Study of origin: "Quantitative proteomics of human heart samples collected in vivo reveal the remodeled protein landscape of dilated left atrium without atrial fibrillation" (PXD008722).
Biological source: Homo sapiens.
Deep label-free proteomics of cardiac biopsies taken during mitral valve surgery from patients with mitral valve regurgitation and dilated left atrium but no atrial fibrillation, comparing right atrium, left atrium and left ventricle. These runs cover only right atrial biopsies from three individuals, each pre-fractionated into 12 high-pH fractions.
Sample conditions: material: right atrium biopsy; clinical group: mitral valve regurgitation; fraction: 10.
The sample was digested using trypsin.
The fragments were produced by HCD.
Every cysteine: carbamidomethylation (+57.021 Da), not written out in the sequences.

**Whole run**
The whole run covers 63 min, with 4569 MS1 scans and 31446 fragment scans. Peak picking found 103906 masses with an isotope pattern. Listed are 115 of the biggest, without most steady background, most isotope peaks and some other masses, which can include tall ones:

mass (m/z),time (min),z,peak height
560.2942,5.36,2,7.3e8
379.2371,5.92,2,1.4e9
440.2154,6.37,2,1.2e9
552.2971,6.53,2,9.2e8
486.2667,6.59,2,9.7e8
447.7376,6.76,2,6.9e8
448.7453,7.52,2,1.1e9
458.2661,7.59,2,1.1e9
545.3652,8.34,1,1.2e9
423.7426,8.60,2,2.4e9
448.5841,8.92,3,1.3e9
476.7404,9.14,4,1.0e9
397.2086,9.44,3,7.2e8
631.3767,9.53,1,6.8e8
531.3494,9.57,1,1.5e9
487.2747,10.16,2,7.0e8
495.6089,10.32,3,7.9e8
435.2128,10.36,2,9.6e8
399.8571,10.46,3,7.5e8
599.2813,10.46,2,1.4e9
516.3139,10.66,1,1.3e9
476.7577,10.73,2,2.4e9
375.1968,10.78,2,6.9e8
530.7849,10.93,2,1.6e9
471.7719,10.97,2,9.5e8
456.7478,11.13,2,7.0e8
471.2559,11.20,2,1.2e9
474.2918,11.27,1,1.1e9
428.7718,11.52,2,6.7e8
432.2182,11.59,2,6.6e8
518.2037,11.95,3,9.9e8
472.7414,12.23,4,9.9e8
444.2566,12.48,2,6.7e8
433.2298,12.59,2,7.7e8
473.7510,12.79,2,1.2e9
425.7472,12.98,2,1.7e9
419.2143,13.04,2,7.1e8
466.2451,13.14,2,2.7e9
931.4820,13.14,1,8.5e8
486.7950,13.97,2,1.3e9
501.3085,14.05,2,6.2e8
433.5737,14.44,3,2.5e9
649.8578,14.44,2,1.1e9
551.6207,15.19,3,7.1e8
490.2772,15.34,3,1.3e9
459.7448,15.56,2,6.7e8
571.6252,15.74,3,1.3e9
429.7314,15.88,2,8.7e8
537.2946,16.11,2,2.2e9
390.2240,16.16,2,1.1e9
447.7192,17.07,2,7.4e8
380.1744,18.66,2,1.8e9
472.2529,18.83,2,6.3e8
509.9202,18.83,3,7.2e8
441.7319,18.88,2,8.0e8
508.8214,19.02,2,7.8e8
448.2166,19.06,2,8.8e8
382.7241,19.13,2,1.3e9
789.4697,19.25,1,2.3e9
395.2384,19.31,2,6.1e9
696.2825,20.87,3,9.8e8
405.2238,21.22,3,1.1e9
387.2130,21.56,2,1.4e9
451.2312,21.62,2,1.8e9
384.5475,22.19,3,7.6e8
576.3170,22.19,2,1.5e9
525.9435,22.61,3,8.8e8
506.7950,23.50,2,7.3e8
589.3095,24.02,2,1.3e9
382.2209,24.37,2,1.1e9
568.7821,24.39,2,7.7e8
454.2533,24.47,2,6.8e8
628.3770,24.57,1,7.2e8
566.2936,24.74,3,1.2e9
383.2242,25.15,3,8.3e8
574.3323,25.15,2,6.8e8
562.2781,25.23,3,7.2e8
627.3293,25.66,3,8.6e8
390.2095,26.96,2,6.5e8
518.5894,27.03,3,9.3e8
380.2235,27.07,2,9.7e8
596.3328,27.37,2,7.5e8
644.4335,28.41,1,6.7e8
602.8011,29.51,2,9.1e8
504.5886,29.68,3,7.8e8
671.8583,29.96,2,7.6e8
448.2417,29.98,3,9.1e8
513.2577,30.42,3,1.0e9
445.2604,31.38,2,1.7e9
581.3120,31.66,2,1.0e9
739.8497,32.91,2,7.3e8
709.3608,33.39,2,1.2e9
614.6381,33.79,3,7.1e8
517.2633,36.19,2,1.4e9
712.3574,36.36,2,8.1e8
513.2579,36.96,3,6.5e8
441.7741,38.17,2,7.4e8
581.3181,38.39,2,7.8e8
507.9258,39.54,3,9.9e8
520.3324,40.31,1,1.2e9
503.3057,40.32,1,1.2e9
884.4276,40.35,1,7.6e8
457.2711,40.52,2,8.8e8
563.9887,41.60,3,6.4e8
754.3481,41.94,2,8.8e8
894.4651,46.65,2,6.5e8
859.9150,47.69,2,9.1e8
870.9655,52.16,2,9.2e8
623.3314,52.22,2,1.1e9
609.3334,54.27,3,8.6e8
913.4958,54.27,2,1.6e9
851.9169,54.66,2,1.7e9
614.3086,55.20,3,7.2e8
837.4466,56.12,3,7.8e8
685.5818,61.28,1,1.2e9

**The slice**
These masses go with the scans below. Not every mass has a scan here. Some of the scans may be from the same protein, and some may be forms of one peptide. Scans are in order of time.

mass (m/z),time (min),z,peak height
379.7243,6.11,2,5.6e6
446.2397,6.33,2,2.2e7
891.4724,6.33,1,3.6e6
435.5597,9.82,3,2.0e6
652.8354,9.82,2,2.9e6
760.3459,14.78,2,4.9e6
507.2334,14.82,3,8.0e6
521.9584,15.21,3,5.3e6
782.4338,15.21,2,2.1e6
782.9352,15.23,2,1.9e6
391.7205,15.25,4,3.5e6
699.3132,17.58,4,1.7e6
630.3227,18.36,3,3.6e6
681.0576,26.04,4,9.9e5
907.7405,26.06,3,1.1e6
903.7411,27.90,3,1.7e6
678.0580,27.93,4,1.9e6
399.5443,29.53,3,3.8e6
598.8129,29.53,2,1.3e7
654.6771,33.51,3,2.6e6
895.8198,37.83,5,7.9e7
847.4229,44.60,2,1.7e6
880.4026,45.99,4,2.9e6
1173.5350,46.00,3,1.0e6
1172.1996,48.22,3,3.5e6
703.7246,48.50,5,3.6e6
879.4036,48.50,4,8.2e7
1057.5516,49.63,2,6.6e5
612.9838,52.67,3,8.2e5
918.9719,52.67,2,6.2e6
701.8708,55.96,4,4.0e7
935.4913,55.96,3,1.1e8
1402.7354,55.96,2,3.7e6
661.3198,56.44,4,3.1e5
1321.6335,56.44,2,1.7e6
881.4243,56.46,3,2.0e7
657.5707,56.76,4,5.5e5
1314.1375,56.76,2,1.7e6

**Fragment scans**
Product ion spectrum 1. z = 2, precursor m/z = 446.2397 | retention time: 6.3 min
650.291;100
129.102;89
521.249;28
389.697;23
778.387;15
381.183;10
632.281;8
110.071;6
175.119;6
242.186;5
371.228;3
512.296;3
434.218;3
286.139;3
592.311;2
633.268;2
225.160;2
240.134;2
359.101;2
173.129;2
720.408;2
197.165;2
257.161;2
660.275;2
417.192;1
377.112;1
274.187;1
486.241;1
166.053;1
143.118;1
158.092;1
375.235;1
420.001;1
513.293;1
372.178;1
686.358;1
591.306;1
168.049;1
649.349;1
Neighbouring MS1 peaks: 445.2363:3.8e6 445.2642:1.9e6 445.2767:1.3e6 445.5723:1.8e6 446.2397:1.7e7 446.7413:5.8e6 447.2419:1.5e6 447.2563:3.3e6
Peptide: LKESCVR [secure, 99%]
Protein: Sorting nexin-12 (SNX12, Q9UMY4)
Fragment assignments: y(5) (650.29), y(4) (521.25), y(6)^2 (389.70), y(6) (778.39), y(6)-NH3^2 (381.18), y(5)-H2O (632.28), y(1) (175.12), b(2) (242.19), b(3) (371.23), y(3) (434.22), y(5)-NH3 (633.27), b(2)-NH3 (225.16), int(ESC-H2O) (359.10), y(2)-NH3 (257.16), y(3)-NH3 (417.19), int(ESC) (377.11), y(2) (274.19), y(1)-NH3 (158.09)

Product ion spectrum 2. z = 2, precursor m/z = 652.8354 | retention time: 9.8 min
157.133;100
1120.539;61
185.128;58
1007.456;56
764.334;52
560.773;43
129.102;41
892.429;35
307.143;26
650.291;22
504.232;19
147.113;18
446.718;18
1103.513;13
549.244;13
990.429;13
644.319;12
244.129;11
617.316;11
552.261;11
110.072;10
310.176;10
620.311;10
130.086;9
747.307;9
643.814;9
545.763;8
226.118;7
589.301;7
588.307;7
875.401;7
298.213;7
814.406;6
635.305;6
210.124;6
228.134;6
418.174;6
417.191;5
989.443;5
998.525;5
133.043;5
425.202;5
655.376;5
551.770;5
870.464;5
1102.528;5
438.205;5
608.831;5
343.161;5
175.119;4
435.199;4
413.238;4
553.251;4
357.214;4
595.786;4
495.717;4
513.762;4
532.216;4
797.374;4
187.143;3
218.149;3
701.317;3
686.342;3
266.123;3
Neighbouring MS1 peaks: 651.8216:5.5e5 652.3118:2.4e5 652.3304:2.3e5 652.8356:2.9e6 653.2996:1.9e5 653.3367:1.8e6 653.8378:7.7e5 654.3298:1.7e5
Peptide: AILDKNTNQCK [secure, 99%]
Protein: RNA-binding motif, single-stranded-interacting protein 3 (RBMS3, Q6XE24)
Fragment assignments: a(2) (157.13), y(9) (1120.54), b(2) (185.13), y(8) (1007.46), y(6) (764.33), y(9)^2 (560.77), y(1)-H2O (129.10), y(7) (892.43), y(2) (307.14), y(5) (650.29), y(8)^2 (504.23), y(1) (147.11), y(7)^2 (446.72), y(9)-NH3 (1103.51), y(4) (549.24), y(8)-NH3 (990.43), precursor-NH3^2 (644.32), int(DK) (244.13), y(10)^2 (617.32), y(9)-NH3^2 (552.26), y(1)-NH3 (130.09), y(6)-NH3 (747.31), y(7)-NH3 (875.40), b(3) (298.21), y(3)-NH3 (418.17), y(3)-H2O (417.19), y(8)-H2O (989.44), b(9) (998.53), Imm-C(cam) (133.04), b(6) (655.38), y(9)-H2O^2 (551.77), b(8) (870.46), y(9)-H2O (1102.53), y(7)-NH3^2 (438.21), y(3) (435.20), b(4) (413.24), int(LDK) (357.21), y(8)-NH3^2 (495.72), y(4)-NH3 (532.22)

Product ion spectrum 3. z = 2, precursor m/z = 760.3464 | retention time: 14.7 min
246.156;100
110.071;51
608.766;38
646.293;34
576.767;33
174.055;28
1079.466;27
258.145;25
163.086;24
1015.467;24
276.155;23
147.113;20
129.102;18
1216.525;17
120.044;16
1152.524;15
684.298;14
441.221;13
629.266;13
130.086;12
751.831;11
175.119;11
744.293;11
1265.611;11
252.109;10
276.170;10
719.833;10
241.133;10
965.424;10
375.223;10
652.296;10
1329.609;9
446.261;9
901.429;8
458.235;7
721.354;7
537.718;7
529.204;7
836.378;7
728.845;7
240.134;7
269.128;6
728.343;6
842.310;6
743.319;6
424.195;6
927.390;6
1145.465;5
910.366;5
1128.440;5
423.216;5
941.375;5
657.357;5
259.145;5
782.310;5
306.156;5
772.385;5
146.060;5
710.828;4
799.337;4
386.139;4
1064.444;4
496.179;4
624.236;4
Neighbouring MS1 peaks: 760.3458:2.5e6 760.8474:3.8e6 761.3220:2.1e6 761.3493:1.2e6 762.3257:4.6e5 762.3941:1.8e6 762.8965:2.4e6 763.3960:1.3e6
Peptide: W(kyn)LHNEDQM(ox)AVEK [probable, 90%]
Protein: Transaldolase (TALDO1, P37837)
Fragment assignments: Imm-H (110.07), y(10)^2 (608.77), y(10)-CH4SO^2 (576.77), y(9) (1079.47), y(2)-H2O (258.15), a(1) (163.09), y(9)-CH4SO (1015.47), y(2) (276.16), y(1) (147.11), y(1)-H2O (129.10), y(10) (1216.53), y(10)-CH4SO (1152.52), b(3) (441.22), y(1)-NH3 (130.09), precursor-NH3^2 (751.83), y(11)-CH4SO (1265.61), int(HN) (252.11), a(2) (276.17), y(8) (965.42), y(3) (375.22), y(11) (1329.61), y(4) (446.26), y(8)-CH4SO (901.43), y(6) (721.35), b(8)^2 (537.72), b(8)-NH3^2 (529.20), y(7) (836.38), precursor-CH4SO^2 M+1 (728.85), precursor-CH4SO^2 (728.34), b(7) (927.39), b(9) (1145.47), b(7)-NH3 (910.37), b(9)-NH3 (1128.44), b(3)-H2O (423.22), y(6)-CH4SO (657.36), b(6)-NH3 (782.31), y(7)-CH4SO (772.39), b(6) (799.34), int(HNED) (496.18)

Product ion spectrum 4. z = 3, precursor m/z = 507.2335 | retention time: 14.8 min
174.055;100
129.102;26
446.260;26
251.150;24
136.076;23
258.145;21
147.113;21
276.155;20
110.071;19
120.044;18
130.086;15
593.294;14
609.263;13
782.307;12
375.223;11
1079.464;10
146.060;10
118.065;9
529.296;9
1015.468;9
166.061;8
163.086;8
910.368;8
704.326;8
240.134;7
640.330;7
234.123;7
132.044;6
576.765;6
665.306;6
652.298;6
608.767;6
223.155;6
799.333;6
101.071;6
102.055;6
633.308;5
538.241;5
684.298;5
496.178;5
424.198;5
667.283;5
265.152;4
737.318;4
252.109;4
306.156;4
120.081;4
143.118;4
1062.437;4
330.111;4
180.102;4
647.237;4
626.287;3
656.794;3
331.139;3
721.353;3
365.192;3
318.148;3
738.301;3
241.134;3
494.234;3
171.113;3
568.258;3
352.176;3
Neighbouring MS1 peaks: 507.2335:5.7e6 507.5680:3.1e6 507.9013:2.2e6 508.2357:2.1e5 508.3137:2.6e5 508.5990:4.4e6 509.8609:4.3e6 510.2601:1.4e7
The same neutral mass as scan 3, at another charge and at about the same time. Recurring here: that scan's b(6), y(1), y(2), y(3), y(4), y(6), y(9) and y(10)^2.
Peptide: W(kyn)LHNEDQM(ox)AVEK [probable, 90%]
Protein: Transaldolase (TALDO1, P37837)
Fragment assignments: y(1)-H2O (129.10), y(4) (446.26), y(2)-H2O (258.15), y(1) (147.11), y(2) (276.16), Imm-H (110.07), y(1)-NH3 (130.09), y(5) (593.29), b(6)-NH3 (782.31), y(3) (375.22), y(9) (1079.46), y(5)-CH4SO (529.30), y(9)-CH4SO (1015.47), a(1) (163.09), b(7)-NH3 (910.37), y(6)-NH3 (704.33), y(10)-CH4SO^2 (576.77), y(11)^2 (665.31), y(10)^2 (608.77), b(6) (799.33), Imm-Q (101.07), Imm-E (102.06), y(11)-CH4SO^2 (633.31), b(4)-NH3 (538.24), int(HNED) (496.18), b(5)-NH3 (667.28), y(9)-NH3 (1062.44), y(11)-NH3^2 (656.79), y(6) (721.35), int(LHN) (365.19), int(M(ox)AV) (318.15), int(LHNE) (494.23), y(6)-H2O^2 (352.18)

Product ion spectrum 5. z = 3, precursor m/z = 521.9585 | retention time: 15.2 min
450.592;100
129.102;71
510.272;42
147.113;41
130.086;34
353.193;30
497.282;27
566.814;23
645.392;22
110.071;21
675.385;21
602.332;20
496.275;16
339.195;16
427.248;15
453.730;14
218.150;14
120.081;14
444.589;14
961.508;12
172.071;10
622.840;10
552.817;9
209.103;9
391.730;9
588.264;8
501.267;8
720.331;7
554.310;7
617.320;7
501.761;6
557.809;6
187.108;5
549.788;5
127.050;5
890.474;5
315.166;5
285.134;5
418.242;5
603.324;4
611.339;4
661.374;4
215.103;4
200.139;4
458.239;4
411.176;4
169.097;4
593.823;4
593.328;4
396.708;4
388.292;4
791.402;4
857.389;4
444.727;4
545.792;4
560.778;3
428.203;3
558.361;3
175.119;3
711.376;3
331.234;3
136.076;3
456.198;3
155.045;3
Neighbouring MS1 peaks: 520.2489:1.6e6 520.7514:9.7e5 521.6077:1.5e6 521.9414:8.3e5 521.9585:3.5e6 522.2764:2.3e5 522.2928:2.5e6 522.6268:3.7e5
Peptide: VDPRKDAHSNLLAK [secure, 99%]
Protein: Protein NipSnap homolog 2 (NIPSNAP2, O75323)
Fragment assignments: y(12)^3 (450.59), y(1)-H2O (129.10), y(1) (147.11), y(1)-NH3 (130.09), int(DPRK) (497.28), y(6) (645.39), Imm-H (110.07), y(12)^2 (675.39), y(8)^2 (427.25), y(2) (218.15), y(7)^2 (391.73), b(11)^2 (617.32), a(2) (187.11), int(KDA) (315.17), y(8)-H2O^2 (418.24), b(2) (215.10), y(2)-H2O (200.14), b(10)^2 (560.78), y(5) (558.36), b(6) (711.38), y(3) (331.23)

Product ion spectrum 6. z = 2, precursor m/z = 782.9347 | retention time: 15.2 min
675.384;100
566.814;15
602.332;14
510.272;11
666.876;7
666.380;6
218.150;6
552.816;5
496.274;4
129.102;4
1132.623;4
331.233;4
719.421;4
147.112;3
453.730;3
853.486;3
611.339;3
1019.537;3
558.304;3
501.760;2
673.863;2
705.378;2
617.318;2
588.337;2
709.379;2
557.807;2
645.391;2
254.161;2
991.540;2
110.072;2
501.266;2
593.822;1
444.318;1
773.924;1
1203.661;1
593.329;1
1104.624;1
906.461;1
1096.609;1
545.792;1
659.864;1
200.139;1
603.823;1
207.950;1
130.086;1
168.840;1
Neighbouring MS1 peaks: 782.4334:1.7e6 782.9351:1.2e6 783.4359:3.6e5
Peptide: VDPRKDAHSNLLAK as its M+1 isotope [secure, 99%]
Protein: Protein NipSnap homolog 2 (NIPSNAP2, O75323)
Fragment assignments: y(12)^2 (675.38), y(12)-NH3^2 (666.88), y(12)-H2O^2 (666.38), y(2) (218.15), y(1)-H2O (129.10), y(3) (331.23), y(1) (147.11), y(8) (853.49), b(12)^2 (673.86), int(PRKDAH) (705.38), b(11)^2 (617.32), b(13)^2 (709.38), y(6) (645.39), int(PR) (254.16), Imm-H (110.07), y(4) (444.32), precursor-NH3^2 (773.92), y(10) (1096.61), y(2)-H2O (200.14), y(1)-NH3 (130.09)

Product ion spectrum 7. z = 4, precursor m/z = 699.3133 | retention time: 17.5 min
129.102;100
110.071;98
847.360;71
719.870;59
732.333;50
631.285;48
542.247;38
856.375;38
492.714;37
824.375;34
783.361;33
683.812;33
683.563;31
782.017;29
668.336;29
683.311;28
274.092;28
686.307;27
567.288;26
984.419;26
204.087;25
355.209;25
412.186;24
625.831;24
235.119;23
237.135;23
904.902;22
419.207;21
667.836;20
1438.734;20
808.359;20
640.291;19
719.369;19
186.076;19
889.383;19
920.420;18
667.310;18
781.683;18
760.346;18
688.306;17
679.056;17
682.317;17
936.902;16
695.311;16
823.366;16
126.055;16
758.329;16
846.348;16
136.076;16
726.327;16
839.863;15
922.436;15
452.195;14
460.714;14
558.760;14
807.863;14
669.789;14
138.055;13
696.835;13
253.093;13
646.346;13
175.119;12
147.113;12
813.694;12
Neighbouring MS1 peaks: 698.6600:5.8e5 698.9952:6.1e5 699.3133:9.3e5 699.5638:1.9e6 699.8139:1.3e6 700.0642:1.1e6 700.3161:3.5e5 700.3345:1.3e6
Peptide: KYCPHHVGHYLGM(ox)DVHDTPDM(ox)PR [secure, 99%]
Protein: Xaa-Pro aminopeptidase 3 (XPNPEP3, Q9NQH7)
Fragment assignments: Imm-H (110.07), y(7) (847.36), y(6) (732.33), y(5) (631.29), y(9)^2 (542.25), b(14)^2 (856.38), y(8)^2 (492.71), y(7)-CH4SO (783.36), precursor-CH4SO^4 M+2 (683.81), precursor-CH4SO^4 M+1 (683.56), y(20)^3 M+1 (782.02), y(6)-CH4SO (668.34), precursor-CH4SO^4 (683.31), b(5) (686.31), y(5)-CH4SO (567.29), y(8) (984.42), y(3)-CH4SO (355.21), b(6)^2 (412.19), int(PH) (235.12), int(HV) (237.14), y(16)-CH4SO^2 (904.90), y(3) (419.21), y(14)-CH4SO^2 M+1 (808.36), b(10)^2 (640.29), y(22)^3 (889.38), y(8)-CH4SO (920.42), y(20)^3 (781.68), b(17)^3 (688.31), y(16)^2 (936.90), b(6) (823.37), y(13)^2 (758.33), Imm-Y (136.08), y(13)-CH4SO^2 (726.33), y(14)^2 (839.86), b(7) (922.44), b(3) (452.20), y(8)-CH4SO^2 (460.71), b(9)^2 (558.76), y(14)-CH4SO^2 (807.86), b(11)^2 (696.84), int(HD) (253.09), y(1) (175.12)

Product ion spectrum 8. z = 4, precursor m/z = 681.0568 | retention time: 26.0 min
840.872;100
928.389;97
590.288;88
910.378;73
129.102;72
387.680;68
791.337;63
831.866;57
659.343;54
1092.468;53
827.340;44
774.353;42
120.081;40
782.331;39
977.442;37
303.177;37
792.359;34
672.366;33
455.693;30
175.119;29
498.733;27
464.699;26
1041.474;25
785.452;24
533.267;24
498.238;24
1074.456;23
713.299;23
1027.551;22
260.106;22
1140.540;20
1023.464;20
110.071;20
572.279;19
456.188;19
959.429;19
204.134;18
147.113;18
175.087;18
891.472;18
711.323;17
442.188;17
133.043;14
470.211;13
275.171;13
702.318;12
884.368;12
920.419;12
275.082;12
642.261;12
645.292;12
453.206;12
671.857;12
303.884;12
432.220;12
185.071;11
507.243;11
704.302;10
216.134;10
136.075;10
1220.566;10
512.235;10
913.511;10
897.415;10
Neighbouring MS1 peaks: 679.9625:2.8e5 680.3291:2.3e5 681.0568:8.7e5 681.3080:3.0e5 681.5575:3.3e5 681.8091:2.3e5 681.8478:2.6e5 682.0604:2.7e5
Peptide: FNAHGDANTIVCNSKDGGAW(ox)GTEQR [probable, 90%]
Protein: Galectin-1 (LGALS1, P09382)
Fragment assignments: y(15)^2 (840.87), b(9) (928.39), y(5) (590.29), b(9)-H2O (910.38), y(6)-H2O^2 (387.68), y(14)^2 (791.34), y(15)-H2O^2 (831.87), y(10) (1092.47), b(8) (827.34), y(6)-H2O (774.35), Imm-F (120.08), y(14)-H2O^2 (782.33), y(9) (977.44), y(2) (303.18), y(6) (792.36), b(9)-H2O^2 (455.69), y(1) (175.12), b(9)^2 (464.70), b(10) (1041.47), y(4) (533.27), y(10)-H2O (1074.46), b(7) (713.30), int(VC) (260.11), b(11) (1140.54), b(10)-H2O (1023.46), Imm-H (110.07), y(5)-H2O (572.28), b(9)-NH3^2 (456.19), y(9)-H2O (959.43), y(13)^2 (711.32), Imm-C(cam) (133.04), b(4) (470.21), y(13)-H2O^2 (702.32), y(8) (920.42), int(CN) (275.08), b(6) (642.26), y(12)-H2O^2 (645.29), y(3) (432.22), int(SK) (216.13), y(11) (1220.57), b(10)-H2O^2 (512.24), y(16)^2 (897.42)

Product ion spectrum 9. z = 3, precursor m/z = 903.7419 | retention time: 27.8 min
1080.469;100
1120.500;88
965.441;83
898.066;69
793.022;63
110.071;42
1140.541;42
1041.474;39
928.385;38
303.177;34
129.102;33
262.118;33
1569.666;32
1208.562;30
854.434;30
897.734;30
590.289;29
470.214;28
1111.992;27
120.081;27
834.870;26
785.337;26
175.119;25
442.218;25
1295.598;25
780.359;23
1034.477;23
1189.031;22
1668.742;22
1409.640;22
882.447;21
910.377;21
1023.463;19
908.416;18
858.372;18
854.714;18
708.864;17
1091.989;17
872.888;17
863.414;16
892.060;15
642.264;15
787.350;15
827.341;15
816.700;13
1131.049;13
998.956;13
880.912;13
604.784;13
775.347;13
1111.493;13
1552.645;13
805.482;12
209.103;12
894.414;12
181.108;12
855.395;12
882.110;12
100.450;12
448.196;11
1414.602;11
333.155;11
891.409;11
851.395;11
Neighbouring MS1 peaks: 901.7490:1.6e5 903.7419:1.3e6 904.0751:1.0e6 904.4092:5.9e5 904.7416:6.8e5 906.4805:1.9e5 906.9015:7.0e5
Relative to scan 8, the neutral mass is about 11.99 Da lighter. The peaks in common include that scan's b(6), b(8), b(9), b(10), b(11), y(1), y(2) and y(5). Moved by the same mass: that scan's y(6) to 780.36, y(8) to 908.42, y(9) to 965.44, y(10) to 1080.47, y(11) to 1208.56.
Peptide: FNAHGDANTIVCNSKDGGAW(kyn)GTEQR [probable, 90%]
Protein: Galectin-1 (LGALS1, P09382)
Fragment assignments: y(10) (1080.47), y(21)^2 (1120.50), y(9) (965.44), precursor-NH3^3 (898.07), y(22)^3 (793.02), Imm-H (110.07), b(11) (1140.54), b(10) (1041.47), b(9) (928.39), y(2) (303.18), b(2) (262.12), y(14) (1569.67), y(11) (1208.56), precursor-H2O^3 (897.73), y(5) (590.29), b(4) (470.21), y(21)-NH3^2 (1111.99), Imm-F (120.08), y(15)^2 (834.87), y(14)^2 (785.34), y(1) (175.12), a(4) (442.22), y(12) (1295.60), y(6) (780.36), y(19)^2 (1034.48), y(22)^2 (1189.03), y(15) (1668.74), y(13) (1409.64), b(9)-H2O (910.38), b(10)-H2O (1023.46), y(8) (908.42), y(24)^3 (854.71), y(20)^2 (1091.99), b(16)^2 (872.89), b(6) (642.26), b(8) (827.34), y(23)^3 (816.70), y(18)^2 (998.96), y(11)^2 (604.78), y(21)-H2O^2 (1111.49), y(14)-NH3 (1552.65), int(AH) (209.10), int(AH-CO) (181.11), b(13) (1414.60), b(3) (333.16), y(16)^2 (891.41), y(7) (851.40)

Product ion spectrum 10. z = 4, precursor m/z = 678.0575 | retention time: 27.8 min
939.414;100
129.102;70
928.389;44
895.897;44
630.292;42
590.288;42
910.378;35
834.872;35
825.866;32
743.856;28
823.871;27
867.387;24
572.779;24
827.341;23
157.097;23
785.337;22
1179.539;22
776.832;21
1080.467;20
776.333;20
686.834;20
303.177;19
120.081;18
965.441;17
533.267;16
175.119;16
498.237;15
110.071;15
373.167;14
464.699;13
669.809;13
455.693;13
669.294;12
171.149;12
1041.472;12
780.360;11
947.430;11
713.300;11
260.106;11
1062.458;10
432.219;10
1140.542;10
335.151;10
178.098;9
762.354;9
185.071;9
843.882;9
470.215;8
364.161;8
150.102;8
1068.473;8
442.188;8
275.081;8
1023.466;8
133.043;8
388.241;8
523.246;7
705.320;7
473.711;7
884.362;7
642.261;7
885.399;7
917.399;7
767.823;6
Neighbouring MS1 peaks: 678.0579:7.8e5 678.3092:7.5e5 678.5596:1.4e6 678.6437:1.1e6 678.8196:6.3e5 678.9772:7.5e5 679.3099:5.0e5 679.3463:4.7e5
Same neutral mass as scan 9, in a different charge state and at about the same time. Recurring here: scan 9's y(1), y(2), y(5), y(6), y(9), y(10), y(14)^2 and y(15)^2.
Peptide: FNAHGDANTIVCNSKDGGAW(kyn)GTEQR [probable, 90%]
Protein: Galectin-1 (LGALS1, P09382)
Fragment assignments: b(9) (928.39), y(5) (590.29), b(9)-H2O (910.38), y(15)^2 (834.87), y(15)-H2O^2 (825.87), b(8) (827.34), y(14)^2 (785.34), y(14)-H2O^2 M+1 (776.83), y(10) (1080.47), y(14)-H2O^2 (776.33), y(2) (303.18), Imm-F (120.08), y(9) (965.44), y(4) (533.27), y(1) (175.12), Imm-H (110.07), b(9)^2 (464.70), b(9)-H2O^2 (455.69), b(10) (1041.47), y(6) (780.36), y(9)-H2O (947.43), b(7) (713.30), int(VC) (260.11), y(10)-H2O (1062.46), y(3) (432.22), b(11) (1140.54), y(6)-H2O (762.35), b(4) (470.22), int(CN) (275.08), b(10)-H2O (1023.47), Imm-C(cam) (133.04), y(13)^2 (705.32), b(6) (642.26)

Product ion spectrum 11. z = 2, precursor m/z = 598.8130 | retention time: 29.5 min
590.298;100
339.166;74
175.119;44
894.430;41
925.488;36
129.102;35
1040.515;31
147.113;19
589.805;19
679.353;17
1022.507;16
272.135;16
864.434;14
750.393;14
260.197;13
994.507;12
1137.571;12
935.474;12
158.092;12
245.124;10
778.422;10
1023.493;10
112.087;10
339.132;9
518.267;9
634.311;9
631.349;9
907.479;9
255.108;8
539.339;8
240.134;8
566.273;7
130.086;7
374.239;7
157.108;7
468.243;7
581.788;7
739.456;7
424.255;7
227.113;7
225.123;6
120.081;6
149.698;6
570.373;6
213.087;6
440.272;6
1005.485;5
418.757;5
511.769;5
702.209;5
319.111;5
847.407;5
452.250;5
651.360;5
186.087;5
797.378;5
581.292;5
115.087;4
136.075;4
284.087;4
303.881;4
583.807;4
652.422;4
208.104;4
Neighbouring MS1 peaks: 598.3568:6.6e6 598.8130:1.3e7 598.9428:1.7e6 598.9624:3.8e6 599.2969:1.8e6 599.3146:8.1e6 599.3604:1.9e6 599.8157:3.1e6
Peptide: RDFFLANASR [secure, 99%]
Protein: Calpain-1 catalytic subunit (CAPN1, P07384)
Fragment assignments: precursor-NH3^2 (590.30), y(1) (175.12), y(8) (925.49), y(9) (1040.52), precursor-H2O^2 (589.81), b(5) (679.35), b(9) (1022.51), b(2) (272.14), b(7) (864.43), b(6) (750.39), a(9) (994.51), b(8) (935.47), y(1)-NH3 (158.09), y(2)-NH3 (245.12), y(7) (778.42), y(9)-NH3 (1023.49), Imm-R-NH3 (112.09), y(5) (518.27), y(6) (631.35), y(8)-H2O (907.48), b(2)-NH3 (255.11), b(4) (566.27), y(1)-H2O (157.11), b(8)^2 (468.24), Imm-F (120.08), b(9)-NH3 (1005.49), b(7)-NH3 (847.41), a(5) (651.36), int(AN) (186.09)

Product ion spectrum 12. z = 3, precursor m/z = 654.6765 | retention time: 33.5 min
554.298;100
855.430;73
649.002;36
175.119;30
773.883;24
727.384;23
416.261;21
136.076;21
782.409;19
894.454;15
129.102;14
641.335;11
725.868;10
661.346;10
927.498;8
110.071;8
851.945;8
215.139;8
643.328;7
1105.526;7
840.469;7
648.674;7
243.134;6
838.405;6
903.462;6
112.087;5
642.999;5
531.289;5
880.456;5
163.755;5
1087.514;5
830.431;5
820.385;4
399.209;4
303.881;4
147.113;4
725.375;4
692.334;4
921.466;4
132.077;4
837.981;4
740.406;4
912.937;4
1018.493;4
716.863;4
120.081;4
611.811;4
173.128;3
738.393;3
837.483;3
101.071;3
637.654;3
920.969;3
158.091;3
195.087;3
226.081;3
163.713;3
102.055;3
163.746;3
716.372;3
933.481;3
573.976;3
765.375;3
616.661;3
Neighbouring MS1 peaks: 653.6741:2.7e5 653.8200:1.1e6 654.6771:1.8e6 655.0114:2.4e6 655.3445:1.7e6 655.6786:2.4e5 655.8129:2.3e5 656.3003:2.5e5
Peptide: NQRLEVDYSIGRDIQR [secure, 99%]
Protein: COP9 signalosome complex subunit 7a (COPS7A, Q9UBW8)
Fragment assignments: y(9)^2 (554.30), b(7) (855.43), precursor-NH3^3 (649.00), y(1) (175.12), b(13)^2 (773.88), y(6)-NH3 (727.38), y(3) (416.26), Imm-Y (136.08), y(13)^2 (782.41), b(15)^2 (894.45), b(5) (641.34), y(12)^2 (725.87), y(11)^2 (661.35), y(8)-NH3 (927.50), y(14)-NH3^2 (851.95), int(LE-CO) (215.14), b(9) (1105.53), y(7)-NH3 (840.47), precursor-H2O^3 (648.67), int(LE) (243.13), b(7)-NH3 (838.41), Imm-R-NH3 (112.09), y(4) (531.29), b(9)-H2O (1087.51), b(14)^2 (830.43), b(3) (399.21), b(6) (740.41), b(8) (1018.49), y(12)-H2O^2 (716.86), y(10)^2 (611.81), Imm-Q (101.07), y(1)-NH3 (158.09), b(2)-NH3 (226.08), Imm-E (102.06), b(12)^2 (716.37), y(14)^3 (573.98), b(13)-NH3^2 (765.38), y(15)^3 (616.66)

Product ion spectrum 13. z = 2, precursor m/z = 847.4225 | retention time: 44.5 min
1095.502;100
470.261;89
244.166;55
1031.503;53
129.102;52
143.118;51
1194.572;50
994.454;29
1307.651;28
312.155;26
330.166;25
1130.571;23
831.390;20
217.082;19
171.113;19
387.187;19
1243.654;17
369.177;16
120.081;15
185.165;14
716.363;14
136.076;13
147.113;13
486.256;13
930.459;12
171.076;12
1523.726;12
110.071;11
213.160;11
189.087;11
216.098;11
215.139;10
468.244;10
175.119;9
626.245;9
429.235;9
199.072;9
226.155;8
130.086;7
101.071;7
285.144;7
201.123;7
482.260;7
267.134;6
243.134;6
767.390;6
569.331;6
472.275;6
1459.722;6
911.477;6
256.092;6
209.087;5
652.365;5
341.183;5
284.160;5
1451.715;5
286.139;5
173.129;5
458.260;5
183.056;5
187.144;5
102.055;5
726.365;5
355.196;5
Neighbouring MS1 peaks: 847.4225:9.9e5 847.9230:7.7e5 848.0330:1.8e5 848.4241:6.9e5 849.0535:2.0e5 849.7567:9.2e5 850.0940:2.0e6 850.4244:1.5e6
Peptide: GIN(deam)TLVTYDM(ox)VPEPK [secure, 99%]
Protein: Cytochrome c oxidase subunit 5A, mitochondrial (COX5A, P20674)
Fragment assignments: y(9) (1095.50), y(4) (470.26), y(2) (244.17), y(9)-CH4SO (1031.50), y(1)-H2O (129.10), a(2) (143.12), y(10) (1194.57), y(8) (994.45), y(11) (1307.65), int(IN(deam)T-H2O) (312.16), int(IN(deam)T) (330.17), y(10)-CH4SO (1130.57), y(7) (831.39), int(N(deam)T) (217.08), b(2) (171.11), b(4) (387.19), y(11)-CH4SO (1243.65), b(4)-H2O (369.18), int(LV-CO) (185.17), y(6) (716.36), Imm-Y (136.08), y(1) (147.11), y(8)-CH4SO (930.46), y(13) (1523.73), int(LV) (213.16), int(N(deam)T-CO) (189.09), int(TL) (215.14), int(N(deam)TLV) (429.24), int(N(deam)T-H2O) (199.07), y(2)-H2O (226.16), y(1)-NH3 (130.09), int(VT) (201.12), b(5)-H2O (482.26), y(7)-CH4SO (767.39), y(5) (569.33), y(13)-CH4SO (1459.72), y(6)-CH4SO (652.37), b(3) (286.14), int(VT-CO) (173.13), int(TL-CO) (187.14), Imm-E (102.06), y(3)-H2O (355.20)

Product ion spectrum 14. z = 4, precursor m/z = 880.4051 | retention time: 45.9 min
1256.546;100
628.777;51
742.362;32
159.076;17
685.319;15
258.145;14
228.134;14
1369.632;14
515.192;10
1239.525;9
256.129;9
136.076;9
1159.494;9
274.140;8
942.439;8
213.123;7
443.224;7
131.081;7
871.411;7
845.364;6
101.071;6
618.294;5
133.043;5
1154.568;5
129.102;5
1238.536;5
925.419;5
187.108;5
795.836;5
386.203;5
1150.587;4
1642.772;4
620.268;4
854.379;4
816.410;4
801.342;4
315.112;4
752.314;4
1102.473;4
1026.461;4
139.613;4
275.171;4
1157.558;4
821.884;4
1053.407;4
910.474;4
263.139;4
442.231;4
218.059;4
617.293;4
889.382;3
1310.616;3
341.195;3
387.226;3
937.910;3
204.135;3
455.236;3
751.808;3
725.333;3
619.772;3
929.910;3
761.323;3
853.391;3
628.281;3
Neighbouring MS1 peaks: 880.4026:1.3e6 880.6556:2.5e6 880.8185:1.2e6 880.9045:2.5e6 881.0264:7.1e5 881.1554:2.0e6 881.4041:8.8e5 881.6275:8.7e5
Peptide: SAVQGPPERDLCGCYSVSSVLPGCAEPW(kyn)NHGK [probable, 90%]
Protein: Immunoglobulin heavy constant alpha 1 (IGHA1, P01876)
Fragment assignments: y(11) (1256.55), y(11)^2 (628.78), y(6) (742.36), b(2) (159.08), y(12)^2 (685.32), b(3) (258.15), int(VQ) (228.13), y(12) (1369.63), int(PGCAE) (515.19), y(11)-NH3 (1239.53), int(SVS-H2O) (256.13), Imm-Y (136.08), y(10) (1159.49), int(SVS) (274.14), y(8) (942.44), b(5) (443.22), a(2) (131.08), y(7) (871.41), Imm-Q (101.07), Imm-C(cam) (133.04), y(1)-H2O (129.10), y(11)-H2O (1238.54), y(8)-NH3 (925.42), y(2)-NH3 (187.11), b(4) (386.20), b(11) (1150.59), y(15) (1642.77), y(11)-NH3^2 (620.27), y(7)-NH3 (854.38), int(PGC) (315.11), y(9) (1102.47), y(15)^2 (821.88), int(CG) (218.06), b(16)^2 (889.38), b(12) (1310.62), y(3) (341.20), int(SSVL) (387.23), y(2) (204.14), y(4) (455.24), y(6)-NH3 (725.33), y(11)-H2O^2 (619.77), b(17)-H2O^2 (929.91), y(7)-H2O (853.39), y(5)-NH3 (628.28)

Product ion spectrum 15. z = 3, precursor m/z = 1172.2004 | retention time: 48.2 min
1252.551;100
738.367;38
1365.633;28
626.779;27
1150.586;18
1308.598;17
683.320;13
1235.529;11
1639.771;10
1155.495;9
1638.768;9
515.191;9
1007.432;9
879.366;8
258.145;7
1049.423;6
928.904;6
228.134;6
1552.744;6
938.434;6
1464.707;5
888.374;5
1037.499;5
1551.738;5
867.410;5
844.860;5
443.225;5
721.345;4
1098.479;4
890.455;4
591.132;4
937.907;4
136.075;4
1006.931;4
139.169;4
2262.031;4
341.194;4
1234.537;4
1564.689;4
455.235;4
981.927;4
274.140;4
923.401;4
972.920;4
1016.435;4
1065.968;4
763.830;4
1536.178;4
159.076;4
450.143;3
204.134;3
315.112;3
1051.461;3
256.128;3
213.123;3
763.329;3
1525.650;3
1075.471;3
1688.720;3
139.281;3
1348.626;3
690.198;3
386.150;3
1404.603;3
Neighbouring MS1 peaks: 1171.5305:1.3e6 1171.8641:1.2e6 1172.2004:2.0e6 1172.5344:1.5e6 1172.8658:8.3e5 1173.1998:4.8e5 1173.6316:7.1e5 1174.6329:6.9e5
Relative to scan 14, this peptide measures about 4.01 Da lighter. Recurring here: scan 14's b(2), b(3), b(5), b(11), y(2), y(3) and y(4). Shifted by that mass: that scan's y(6) to 738.37, y(7) to 867.41, y(9) to 1098.48, y(10) to 1155.50, y(11) to 1252.55.
Peptide: SAVQGPPERDLCGCYSVSSVLPGCAEPWNHGK [secure, 99%]
Protein: Immunoglobulin heavy constant alpha 1 (IGHA1, P01876)
Fragment assignments: y(11) (1252.55), y(6) (738.37), y(12) (1365.63), y(11)^2 (626.78), b(11) (1150.59), y(12)^2 (683.32), y(11)-NH3 (1235.53), y(15) M+1 (1639.77), y(10) (1155.50), y(15) (1638.77), int(PGCAE) (515.19), b(3) (258.15), int(VQ) (228.13), y(14) M+1 (1552.74), y(13) (1464.71), b(10) (1037.50), y(14) (1551.74), y(7) (867.41), b(5) (443.23), y(6)-NH3 (721.35), y(9) (1098.48), Imm-Y (136.08), y(3) (341.19), y(11)-H2O (1234.54), y(4) (455.24), int(SVS) (274.14), y(19)-NH3^2 (1065.97), b(2) (159.08), y(2) (204.13), int(PGC) (315.11), int(SVS-H2O) (256.13), int(PGCA) (386.15)

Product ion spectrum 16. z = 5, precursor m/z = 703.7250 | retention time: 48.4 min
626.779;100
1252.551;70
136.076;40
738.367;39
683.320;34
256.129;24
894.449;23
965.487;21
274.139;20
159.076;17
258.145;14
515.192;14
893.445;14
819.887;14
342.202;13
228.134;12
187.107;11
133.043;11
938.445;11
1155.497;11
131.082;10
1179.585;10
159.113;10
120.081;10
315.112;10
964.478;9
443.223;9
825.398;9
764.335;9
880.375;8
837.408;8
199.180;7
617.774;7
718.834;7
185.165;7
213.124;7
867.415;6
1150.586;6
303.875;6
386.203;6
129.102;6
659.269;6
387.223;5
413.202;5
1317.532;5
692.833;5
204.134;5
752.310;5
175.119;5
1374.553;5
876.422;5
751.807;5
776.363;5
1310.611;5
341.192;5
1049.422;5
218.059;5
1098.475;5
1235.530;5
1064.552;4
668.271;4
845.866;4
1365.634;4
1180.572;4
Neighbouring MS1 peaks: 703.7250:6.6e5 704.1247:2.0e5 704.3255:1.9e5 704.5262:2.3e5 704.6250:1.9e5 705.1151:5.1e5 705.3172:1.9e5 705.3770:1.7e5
The same neutral mass as scan 15, at another charge and at about the same time. Shared peaks include scan 15's y(6), y(7), y(9), y(10), y(11), y(11)^2, y(12) and y(12)^2.
Peptide: SAVQGPPERDLCGCYSVSSVLPGCAEPWNHGK [secure, 99%]
Protein: Immunoglobulin heavy constant alpha 1 (IGHA1, P01876)
Fragment assignments: y(11)^2 (626.78), y(11) (1252.55), Imm-Y (136.08), y(6) (738.37), y(12)^2 (683.32), int(SVS-H2O) (256.13), int(SVS) (274.14), b(2) (159.08), b(3) (258.15), int(PGCAE) (515.19), y(15)^2 (819.89), int(VQ) (228.13), y(2)-NH3 (187.11), Imm-C(cam) (133.04), y(8) (938.45), y(10) (1155.50), a(2) (131.08), int(PGC) (315.11), b(5) (443.22), b(14)^2 (764.34), b(16)-H2O^2 (880.38), y(11)-H2O^2 (617.77), y(7) (867.42), b(11) (1150.59), b(4) (386.20), y(1)-H2O (129.10), int(SSVL) (387.22), y(2) (204.13), b(12) (1310.61), y(3) (341.19), int(CG) (218.06), y(9) (1098.48), y(11)-NH3 (1235.53), b(15)^2 (845.87), y(12) (1365.63)

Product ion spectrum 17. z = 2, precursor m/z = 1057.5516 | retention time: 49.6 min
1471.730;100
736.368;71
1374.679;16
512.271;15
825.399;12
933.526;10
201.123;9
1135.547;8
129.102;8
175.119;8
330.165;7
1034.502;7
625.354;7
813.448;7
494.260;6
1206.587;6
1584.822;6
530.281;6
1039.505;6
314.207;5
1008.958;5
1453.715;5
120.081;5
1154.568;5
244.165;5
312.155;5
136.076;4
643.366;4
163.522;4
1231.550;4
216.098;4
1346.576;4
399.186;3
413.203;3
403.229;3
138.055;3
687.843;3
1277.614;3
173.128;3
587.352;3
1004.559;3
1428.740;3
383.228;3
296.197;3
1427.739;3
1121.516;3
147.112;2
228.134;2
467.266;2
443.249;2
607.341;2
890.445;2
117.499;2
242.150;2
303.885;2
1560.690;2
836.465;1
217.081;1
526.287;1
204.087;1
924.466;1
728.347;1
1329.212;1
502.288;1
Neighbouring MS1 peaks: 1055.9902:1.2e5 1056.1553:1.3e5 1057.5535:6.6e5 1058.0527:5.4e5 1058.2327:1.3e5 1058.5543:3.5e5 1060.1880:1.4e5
Peptide: TVLSELPPAATGSGLATNVCR [secure, 99%]
Protein: Cullin-associated NEDD8-dissociated protein 2 (CAND2, O75155)
Fragment assignments: y(15) (1471.73), y(15)^2 (736.37), y(14) (1374.68), b(5)-H2O (512.27), b(2) (201.12), y(11) (1135.55), y(1) (175.12), int(LSE) (330.17), y(10) (1034.50), b(6)-H2O (625.35), y(12) (1206.59), y(16) (1584.82), b(5) (530.28), b(3) (314.21), y(15)-H2O (1453.72), int(LSE-H2O) (312.16), b(6) (643.37), int(TN) (216.10), y(14)^2 (687.84), y(13) (1277.61), a(2) (173.13), b(4)-H2O (383.23), b(3)-H2O (296.20), int(LSEL) (443.25), y(8) (890.45), int(GLA) (242.15), int(SE) (217.08), a(5) (502.29)

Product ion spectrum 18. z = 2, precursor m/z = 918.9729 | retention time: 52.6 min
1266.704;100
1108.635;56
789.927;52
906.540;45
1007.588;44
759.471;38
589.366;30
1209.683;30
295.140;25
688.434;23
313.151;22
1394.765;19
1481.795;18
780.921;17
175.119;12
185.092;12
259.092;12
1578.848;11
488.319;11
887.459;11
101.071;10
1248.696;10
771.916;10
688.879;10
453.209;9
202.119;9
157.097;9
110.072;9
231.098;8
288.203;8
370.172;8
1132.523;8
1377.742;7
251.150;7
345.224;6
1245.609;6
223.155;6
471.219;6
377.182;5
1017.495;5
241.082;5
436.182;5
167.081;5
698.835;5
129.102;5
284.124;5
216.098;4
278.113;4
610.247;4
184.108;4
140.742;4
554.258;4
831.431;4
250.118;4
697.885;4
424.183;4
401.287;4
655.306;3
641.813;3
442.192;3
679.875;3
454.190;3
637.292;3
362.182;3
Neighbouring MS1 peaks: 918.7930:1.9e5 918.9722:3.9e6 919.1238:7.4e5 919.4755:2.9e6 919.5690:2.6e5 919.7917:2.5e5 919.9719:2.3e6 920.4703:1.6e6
Peptide: Q(deam)EPSQGTTTFAVTSILR [probable, 95%] or QEPSQGTTTFAVTSILR as its M+1 isotope [outside chance, 5%]
A deamidated peptide is hard to tell from a heavier isotope of the unmodified one.
Protein: Immunoglobulin heavy constant alpha 1 (IGHA1, P01876)
Fragment assignments for the leading candidate: y(12) (1266.70), y(10) (1108.64), y(15)^2 (789.93), y(8) (906.54), y(9) (1007.59), y(7) (759.47), y(5) (589.37), y(11) (1209.68), int(PSQ-H2O) (295.14), y(6) (688.43), int(PSQ) (313.15), y(13) (1394.77), y(14) (1481.80), y(15)-H2O^2 (780.92), y(1) (175.12), int(PS) (185.09), b(2) (259.09), y(15) (1578.85), y(4) (488.32), Imm-Q (101.07), y(12)-H2O (1248.70), y(13)-H2O^2 (688.88), int(PS-CO) (157.10), a(2) (231.10), y(2) (288.20), int(PSQG) (370.17), y(13)-NH3 (1377.74), int(PSQGT) (471.22), b(2)-H2O (241.08), int(PS-H2O) (167.08), int(SQ) (216.10), b(6)-H2O (610.25), y(13)^2 (697.89), y(3) (401.29), int(EPSQ) (442.19)

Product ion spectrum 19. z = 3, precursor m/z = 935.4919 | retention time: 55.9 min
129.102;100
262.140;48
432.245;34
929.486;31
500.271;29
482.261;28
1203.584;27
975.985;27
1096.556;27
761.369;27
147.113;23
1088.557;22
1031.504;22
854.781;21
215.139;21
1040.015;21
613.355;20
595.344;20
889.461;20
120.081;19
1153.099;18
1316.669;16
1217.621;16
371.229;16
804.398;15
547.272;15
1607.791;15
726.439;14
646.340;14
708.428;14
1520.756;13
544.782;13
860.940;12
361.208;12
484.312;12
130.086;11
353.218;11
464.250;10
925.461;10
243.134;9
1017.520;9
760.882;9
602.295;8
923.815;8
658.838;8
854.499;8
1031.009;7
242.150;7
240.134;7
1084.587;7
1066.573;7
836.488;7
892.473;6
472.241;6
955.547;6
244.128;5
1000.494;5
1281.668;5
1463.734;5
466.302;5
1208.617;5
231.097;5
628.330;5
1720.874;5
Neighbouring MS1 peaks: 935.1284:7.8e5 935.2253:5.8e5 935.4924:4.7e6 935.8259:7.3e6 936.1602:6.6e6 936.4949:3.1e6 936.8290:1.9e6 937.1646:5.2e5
Peptide: ELKELLQTELSGFLDAQKDVDAVDK [secure, 99%]
Protein: Protein S100-A1 (S100A1, P23297)
Fragment assignments: y(1)-H2O (129.10), y(2) (262.14), y(4) (432.25), precursor-H2O^3 (929.49), b(4) (500.27), b(4)-H2O (482.26), y(11) (1203.58), y(18)^2 (975.99), y(20)^2 (1096.56), y(7) (761.37), y(1) (147.11), y(10) (1088.56), y(19)-NH3^2 (1031.50), y(23)^3 (854.78), a(2) (215.14), y(19)^2 (1040.02), b(5) (613.36), b(5)-H2O (595.34), y(8) (889.46), Imm-F (120.08), y(21)^2 (1153.10), y(12) (1316.67), y(22)^2 (1217.62), b(3) (371.23), y(15)^2 (804.40), y(5) (547.27), y(15) (1607.79), b(6) (726.44), y(6) (646.34), b(6)-H2O (708.43), y(14) (1520.76), y(10)^2 (544.78), y(16)^2 (860.94), y(3) (361.21), int(LKEL) (484.31), y(1)-NH3 (130.09), b(3)-H2O (353.22), y(17)^2 (925.46), b(2) (243.13), y(9) (1017.52), y(14)^2 (760.88), y(11)^2 (602.30), y(12)^2 (658.84), b(7) (854.50), y(19)-H2O^2 (1031.01), int(LQ) (242.15), b(9) (1084.59), b(9)-H2O (1066.57), b(7)-H2O (836.49), y(24)^3 (892.47), int(LQTE) (472.24), b(8) (955.55), y(2)-H2O (244.13), y(9)-NH3 (1000.49), y(23)^2 (1281.67), y(13) (1463.73), y(22)-H2O^2 (1208.62), int(TE) (231.10), y(6)-H2O (628.33), y(16) (1720.87)

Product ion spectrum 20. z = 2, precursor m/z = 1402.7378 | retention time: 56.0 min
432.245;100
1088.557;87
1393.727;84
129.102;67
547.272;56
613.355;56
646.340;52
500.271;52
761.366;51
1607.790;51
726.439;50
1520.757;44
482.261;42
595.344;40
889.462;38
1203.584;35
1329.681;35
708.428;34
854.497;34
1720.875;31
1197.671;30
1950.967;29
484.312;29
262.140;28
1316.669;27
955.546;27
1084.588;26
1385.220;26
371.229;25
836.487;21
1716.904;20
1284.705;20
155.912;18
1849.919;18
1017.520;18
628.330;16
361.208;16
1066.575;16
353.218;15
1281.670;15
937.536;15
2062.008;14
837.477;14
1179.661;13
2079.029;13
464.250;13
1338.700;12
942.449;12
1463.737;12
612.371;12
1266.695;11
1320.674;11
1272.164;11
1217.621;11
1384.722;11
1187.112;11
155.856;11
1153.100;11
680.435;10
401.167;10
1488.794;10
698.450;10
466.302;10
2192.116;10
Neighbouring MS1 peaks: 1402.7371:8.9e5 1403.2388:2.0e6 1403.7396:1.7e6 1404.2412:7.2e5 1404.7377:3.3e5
The same neutral mass as scan 19, in a different charge state and at about the same time. Shared peaks include that scan's y(12), y(13), y(14), y(15), y(16), y(21)^2, y(22)^2 and y(23)^2.
Peptide: ELKELLQTELSGFLDAQKDVDAVDK [secure, 99%]
Protein: Protein S100-A1 (S100A1, P23297)
Fragment assignments: y(4) (432.25), y(10) (1088.56), precursor-H2O^2 (1393.73), y(1)-H2O (129.10), y(5) (547.27), b(5) (613.36), y(6) (646.34), b(4) (500.27), y(7) (761.37), y(15) (1607.79), b(6) (726.44), y(14) (1520.76), b(4)-H2O (482.26), b(5)-H2O (595.34), y(8) (889.46), y(11) (1203.58), b(24)^2 (1329.68), b(6)-H2O (708.43), b(7) (854.50), y(16) (1720.88), b(10) (1197.67), y(18) (1950.97), int(LKEL) (484.31), y(2) (262.14), y(12) (1316.67), b(8) (955.55), b(9) (1084.59), b(3) (371.23), b(7)-H2O (836.49), b(15) (1716.90), b(11) (1284.71), y(17) (1849.92), y(9) (1017.52), y(6)-H2O (628.33), y(3) (361.21), b(9)-H2O (1066.58), b(3)-H2O (353.22), y(23)^2 (1281.67), b(8)-H2O (937.54), y(19)-NH3 (2062.01), b(7)-NH3 (837.48), b(10)-H2O (1179.66), y(19) (2079.03), y(13) (1463.74), b(11)-H2O (1266.70), b(24)-H2O^2 (1320.67), b(23)^2 (1272.16), y(22)^2 (1217.62), b(21)^2 (1187.11), y(21)^2 (1153.10), int(DVDA) (401.17), b(13) (1488.79), y(20) (2192.12)

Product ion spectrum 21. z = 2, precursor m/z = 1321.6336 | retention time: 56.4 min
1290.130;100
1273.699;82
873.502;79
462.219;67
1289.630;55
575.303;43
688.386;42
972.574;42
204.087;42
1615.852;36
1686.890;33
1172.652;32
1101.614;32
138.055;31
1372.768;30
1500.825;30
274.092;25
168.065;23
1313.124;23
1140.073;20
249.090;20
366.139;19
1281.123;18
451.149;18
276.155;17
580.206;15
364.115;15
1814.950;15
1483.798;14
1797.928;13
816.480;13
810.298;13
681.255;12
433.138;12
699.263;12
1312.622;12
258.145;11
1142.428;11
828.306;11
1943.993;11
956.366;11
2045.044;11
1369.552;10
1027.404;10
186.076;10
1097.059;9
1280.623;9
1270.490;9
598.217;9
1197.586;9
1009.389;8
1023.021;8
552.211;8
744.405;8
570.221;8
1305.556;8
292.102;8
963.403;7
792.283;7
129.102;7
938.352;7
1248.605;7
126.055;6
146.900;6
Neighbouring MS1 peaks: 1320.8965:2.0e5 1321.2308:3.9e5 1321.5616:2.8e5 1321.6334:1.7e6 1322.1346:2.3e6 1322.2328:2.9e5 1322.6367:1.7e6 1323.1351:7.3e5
Peptide: M(ox)TDSFTEQADQVTAEVGKLLGEEK [secure, 99%]
Protein: Dihydropteridine reductase (QDPR, P09417)
Fragment assignments: precursor-CH4SO^2 M+1 (1290.13), y(12) (1273.70), y(8) (873.50), y(4) (462.22), precursor-CH4SO^2 (1289.63), y(5) (575.30), y(6) (688.39), y(9) (972.57), y(15) (1615.85), y(16) (1686.89), y(11) (1172.65), y(10) (1101.61), y(13) (1372.77), y(14) (1500.83), precursor-NH3^2 (1313.12), y(21)^2 (1140.07), b(2) (249.09), b(4) (451.15), y(2) (276.16), b(5)-H2O (580.21), b(3) (364.12), y(17) (1814.95), y(14)-NH3 (1483.80), y(17)-NH3 (1797.93), y(7) (816.48), b(7)-H2O (810.30), b(6)-H2O (681.26), b(4)-H2O (433.14), b(6) (699.26), precursor-H2O^2 (1312.62), y(2)-H2O (258.15), b(10) (1142.43), b(7) (828.31), y(18) (1943.99), b(8) (956.37), y(19) (2045.04), b(12) (1369.55), b(9) (1027.40), b(11) (1270.49), b(5) (598.22), y(22)^2 (1197.59), b(9)-H2O (1009.39), y(19)^2 (1023.02), a(5) (570.22), b(12)-CH4SO (1305.56), b(9)-CH4SO (963.40), y(1)-H2O (129.10), b(8)-H2O (938.35)

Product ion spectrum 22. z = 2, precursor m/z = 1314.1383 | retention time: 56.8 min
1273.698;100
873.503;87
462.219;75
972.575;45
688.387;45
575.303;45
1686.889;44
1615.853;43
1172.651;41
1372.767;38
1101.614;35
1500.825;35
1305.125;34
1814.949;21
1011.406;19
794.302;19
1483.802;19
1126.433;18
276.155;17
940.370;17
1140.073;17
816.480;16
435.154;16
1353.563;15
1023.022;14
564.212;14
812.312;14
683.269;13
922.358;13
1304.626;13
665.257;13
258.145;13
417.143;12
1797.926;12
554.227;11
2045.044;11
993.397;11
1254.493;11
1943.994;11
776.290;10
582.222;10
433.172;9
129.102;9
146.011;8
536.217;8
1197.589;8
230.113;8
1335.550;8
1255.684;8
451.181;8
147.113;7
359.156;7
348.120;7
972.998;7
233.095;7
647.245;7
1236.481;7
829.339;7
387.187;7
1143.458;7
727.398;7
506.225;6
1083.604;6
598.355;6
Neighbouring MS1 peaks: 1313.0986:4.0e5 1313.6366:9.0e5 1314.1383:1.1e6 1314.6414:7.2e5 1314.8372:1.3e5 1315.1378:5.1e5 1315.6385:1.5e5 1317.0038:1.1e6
Peptide: MTDSFTEQADQVTAEVGKLLGEEK as its M+1 isotope [secure, 98%]
Protein: Dihydropteridine reductase (QDPR, P09417)
Fragment assignments: y(12) (1273.70), y(8) (873.50), y(4) (462.22), y(9) (972.58), y(6) (688.39), y(5) (575.30), y(16) (1686.89), y(15) (1615.85), y(11) (1172.65), y(13) (1372.77), y(10) (1101.61), y(14) (1500.83), precursor-NH3^2 (1305.13), y(17) (1814.95), b(9) (1011.41), b(7)-H2O (794.30), y(14)-NH3 (1483.80), b(10) (1126.43), y(2) (276.16), b(8) (940.37), y(21)^2 (1140.07), y(7) (816.48), b(4) (435.15), b(12) (1353.56), y(19)^2 (1023.02), b(5)-H2O (564.21), b(7) (812.31), b(6) (683.27), b(8)-H2O (922.36), precursor-H2O^2 (1304.63), b(6)-H2O (665.26), y(2)-H2O (258.15), b(4)-H2O (417.14), y(17)-NH3 (1797.93), a(5) (554.23), y(19) (2045.04), b(9)-H2O (993.40), b(11) (1254.49), y(18) (1943.99), b(5) (582.22), y(1)-H2O (129.10), y(22)^2 (1197.59), b(12)-H2O (1335.55), y(12)-H2O (1255.68), int(TDSF) (451.18), y(1) (147.11), int(TEQ) (359.16), b(3) (348.12), b(2) (233.10), b(11)-H2O (1236.48), y(3)-H2O (387.19), int(FTEQ) (506.23), y(10)-H2O (1083.60)

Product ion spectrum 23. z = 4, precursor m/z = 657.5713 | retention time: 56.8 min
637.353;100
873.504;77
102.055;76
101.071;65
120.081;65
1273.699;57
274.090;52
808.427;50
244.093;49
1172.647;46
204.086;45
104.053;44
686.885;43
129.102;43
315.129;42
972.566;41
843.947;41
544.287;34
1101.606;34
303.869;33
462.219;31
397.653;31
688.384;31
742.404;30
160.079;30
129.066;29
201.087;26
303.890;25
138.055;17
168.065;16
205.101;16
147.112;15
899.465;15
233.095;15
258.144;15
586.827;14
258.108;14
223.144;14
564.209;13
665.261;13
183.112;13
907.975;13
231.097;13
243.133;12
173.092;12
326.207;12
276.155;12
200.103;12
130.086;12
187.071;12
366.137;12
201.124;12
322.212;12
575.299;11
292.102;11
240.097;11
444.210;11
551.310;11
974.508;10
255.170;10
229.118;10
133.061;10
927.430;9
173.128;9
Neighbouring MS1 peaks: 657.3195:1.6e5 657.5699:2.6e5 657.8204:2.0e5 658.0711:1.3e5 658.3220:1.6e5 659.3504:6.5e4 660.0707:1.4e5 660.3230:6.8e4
Peptide: MTDSFTEQADQVTAEVGKLLGEEK as its M+1 isotope [secure, 99%]
Protein: Dihydropteridine reductase (QDPR, P09417)
Fragment assignments: y(12)^2 (637.35), y(8) (873.50), Imm-E (102.06), Imm-Q (101.07), Imm-F (120.08), y(12) (1273.70), y(15)^2 (808.43), int(DQ) (244.09), y(11) (1172.65), Imm-M (104.05), y(13)^2 (686.89), y(1)-H2O (129.10), int(QAD) (315.13), y(9) (972.57), y(16)^2 (843.95), y(10) (1101.61), y(4) (462.22), y(6) (688.38), y(14)-NH3^2 (742.40), int(AE) (201.09), a(2) (205.10), y(1) (147.11), y(17)-NH3^2 (899.47), b(2) (233.10), y(2)-H2O (258.14), y(11)^2 (586.83), int(EQ) (258.11), b(5)-H2O (564.21), b(6)-H2O (665.26), int(VT-H2O) (183.11), y(17)^2 (907.98), int(TE) (231.10), int(TA) (173.09), y(2) (276.16), int(QA) (200.10), y(1)-NH3 (130.09), int(AD) (187.07), int(VT) (201.12), y(5) (575.30), int(EQ-H2O) (240.10), y(4)-H2O (444.21), y(10)^2 (551.31), int(EV) (229.12), int(VT-CO) (173.13)

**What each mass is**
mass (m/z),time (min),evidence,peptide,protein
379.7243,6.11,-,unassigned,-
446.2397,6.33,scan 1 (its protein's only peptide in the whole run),LKESCVR,SNX12 (rests on one peptide)
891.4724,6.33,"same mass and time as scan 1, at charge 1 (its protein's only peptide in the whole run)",LKESCVR,SNX12 (rests on one peptide)
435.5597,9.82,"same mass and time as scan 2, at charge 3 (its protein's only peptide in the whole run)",AILDKNTNQCK,RBMS3 (rests on one peptide)
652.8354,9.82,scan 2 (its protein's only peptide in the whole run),AILDKNTNQCK,RBMS3 (rests on one peptide)
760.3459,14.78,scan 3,W(kyn)LHNEDQM(ox)AVEK,TALDO1
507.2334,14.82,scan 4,W(kyn)LHNEDQM(ox)AVEK,TALDO1
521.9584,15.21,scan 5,VDPRKDAHSNLLAK,NIPSNAP2
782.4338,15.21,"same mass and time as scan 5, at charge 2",VDPRKDAHSNLLAK,NIPSNAP2
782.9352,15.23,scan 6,VDPRKDAHSNLLAK as its M+1 isotope,NIPSNAP2
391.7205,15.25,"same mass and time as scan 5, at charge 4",VDPRKDAHSNLLAK,NIPSNAP2
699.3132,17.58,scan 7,KYCPHHVGHYLGM(ox)DVHDTPDM(ox)PR,XPNPEP3
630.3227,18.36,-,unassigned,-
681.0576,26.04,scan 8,FNAHGDANTIVCNSKDGGAW(ox)GTEQR,LGALS1
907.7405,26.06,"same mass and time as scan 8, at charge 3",FNAHGDANTIVCNSKDGGAW(ox)GTEQR,LGALS1
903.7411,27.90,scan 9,FNAHGDANTIVCNSKDGGAW(kyn)GTEQR,LGALS1
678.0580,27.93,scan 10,FNAHGDANTIVCNSKDGGAW(kyn)GTEQR,LGALS1
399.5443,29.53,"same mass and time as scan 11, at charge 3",RDFFLANASR,CAPN1
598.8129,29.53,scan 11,RDFFLANASR,CAPN1
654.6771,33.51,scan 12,NQRLEVDYSIGRDIQR,COPS7A
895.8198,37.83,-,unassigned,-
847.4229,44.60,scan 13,GIN(deam)TLVTYDM(ox)VPEPK,COX5A
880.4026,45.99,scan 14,SAVQGPPERDLCGCYSVSSVLPGCAEPW(kyn)NHGK,IGHA1
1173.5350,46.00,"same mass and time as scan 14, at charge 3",SAVQGPPERDLCGCYSVSSVLPGCAEPW(kyn)NHGK,IGHA1
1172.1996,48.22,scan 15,SAVQGPPERDLCGCYSVSSVLPGCAEPWNHGK,IGHA1
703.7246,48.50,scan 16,SAVQGPPERDLCGCYSVSSVLPGCAEPWNHGK,IGHA1
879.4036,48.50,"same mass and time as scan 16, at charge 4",SAVQGPPERDLCGCYSVSSVLPGCAEPWNHGK,IGHA1
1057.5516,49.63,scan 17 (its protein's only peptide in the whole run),TVLSELPPAATGSGLATNVCR,CAND2 (rests on one peptide)
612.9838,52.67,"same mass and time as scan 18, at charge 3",Q(deam)EPSQGTTTFAVTSILR,IGHA1
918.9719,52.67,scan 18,Q(deam)EPSQGTTTFAVTSILR,IGHA1
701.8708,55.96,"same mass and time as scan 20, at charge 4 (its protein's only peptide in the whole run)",ELKELLQTELSGFLDAQKDVDAVDK,S100A1 (rests on one peptide)
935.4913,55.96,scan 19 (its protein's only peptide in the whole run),ELKELLQTELSGFLDAQKDVDAVDK,S100A1 (rests on one peptide)
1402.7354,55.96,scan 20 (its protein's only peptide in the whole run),ELKELLQTELSGFLDAQKDVDAVDK,S100A1 (rests on one peptide)
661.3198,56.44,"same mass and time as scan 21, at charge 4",M(ox)TDSFTEQADQVTAEVGKLLGEEK,QDPR
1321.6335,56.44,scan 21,M(ox)TDSFTEQADQVTAEVGKLLGEEK,QDPR
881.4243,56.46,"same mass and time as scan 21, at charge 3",M(ox)TDSFTEQADQVTAEVGKLLGEEK,QDPR
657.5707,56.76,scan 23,MTDSFTEQADQVTAEVGKLLGEEK as its M+1 isotope,QDPR
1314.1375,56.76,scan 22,MTDSFTEQADQVTAEVGKLLGEEK as its M+1 isotope,QDPR

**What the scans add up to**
- Scans 14, 15, 16 and 18: 2 peptides of Immunoglobulin heavy constant alpha 1 (IGHA1, P01876). These scans cover residues 169-200 and 283-299 of its 398 residues.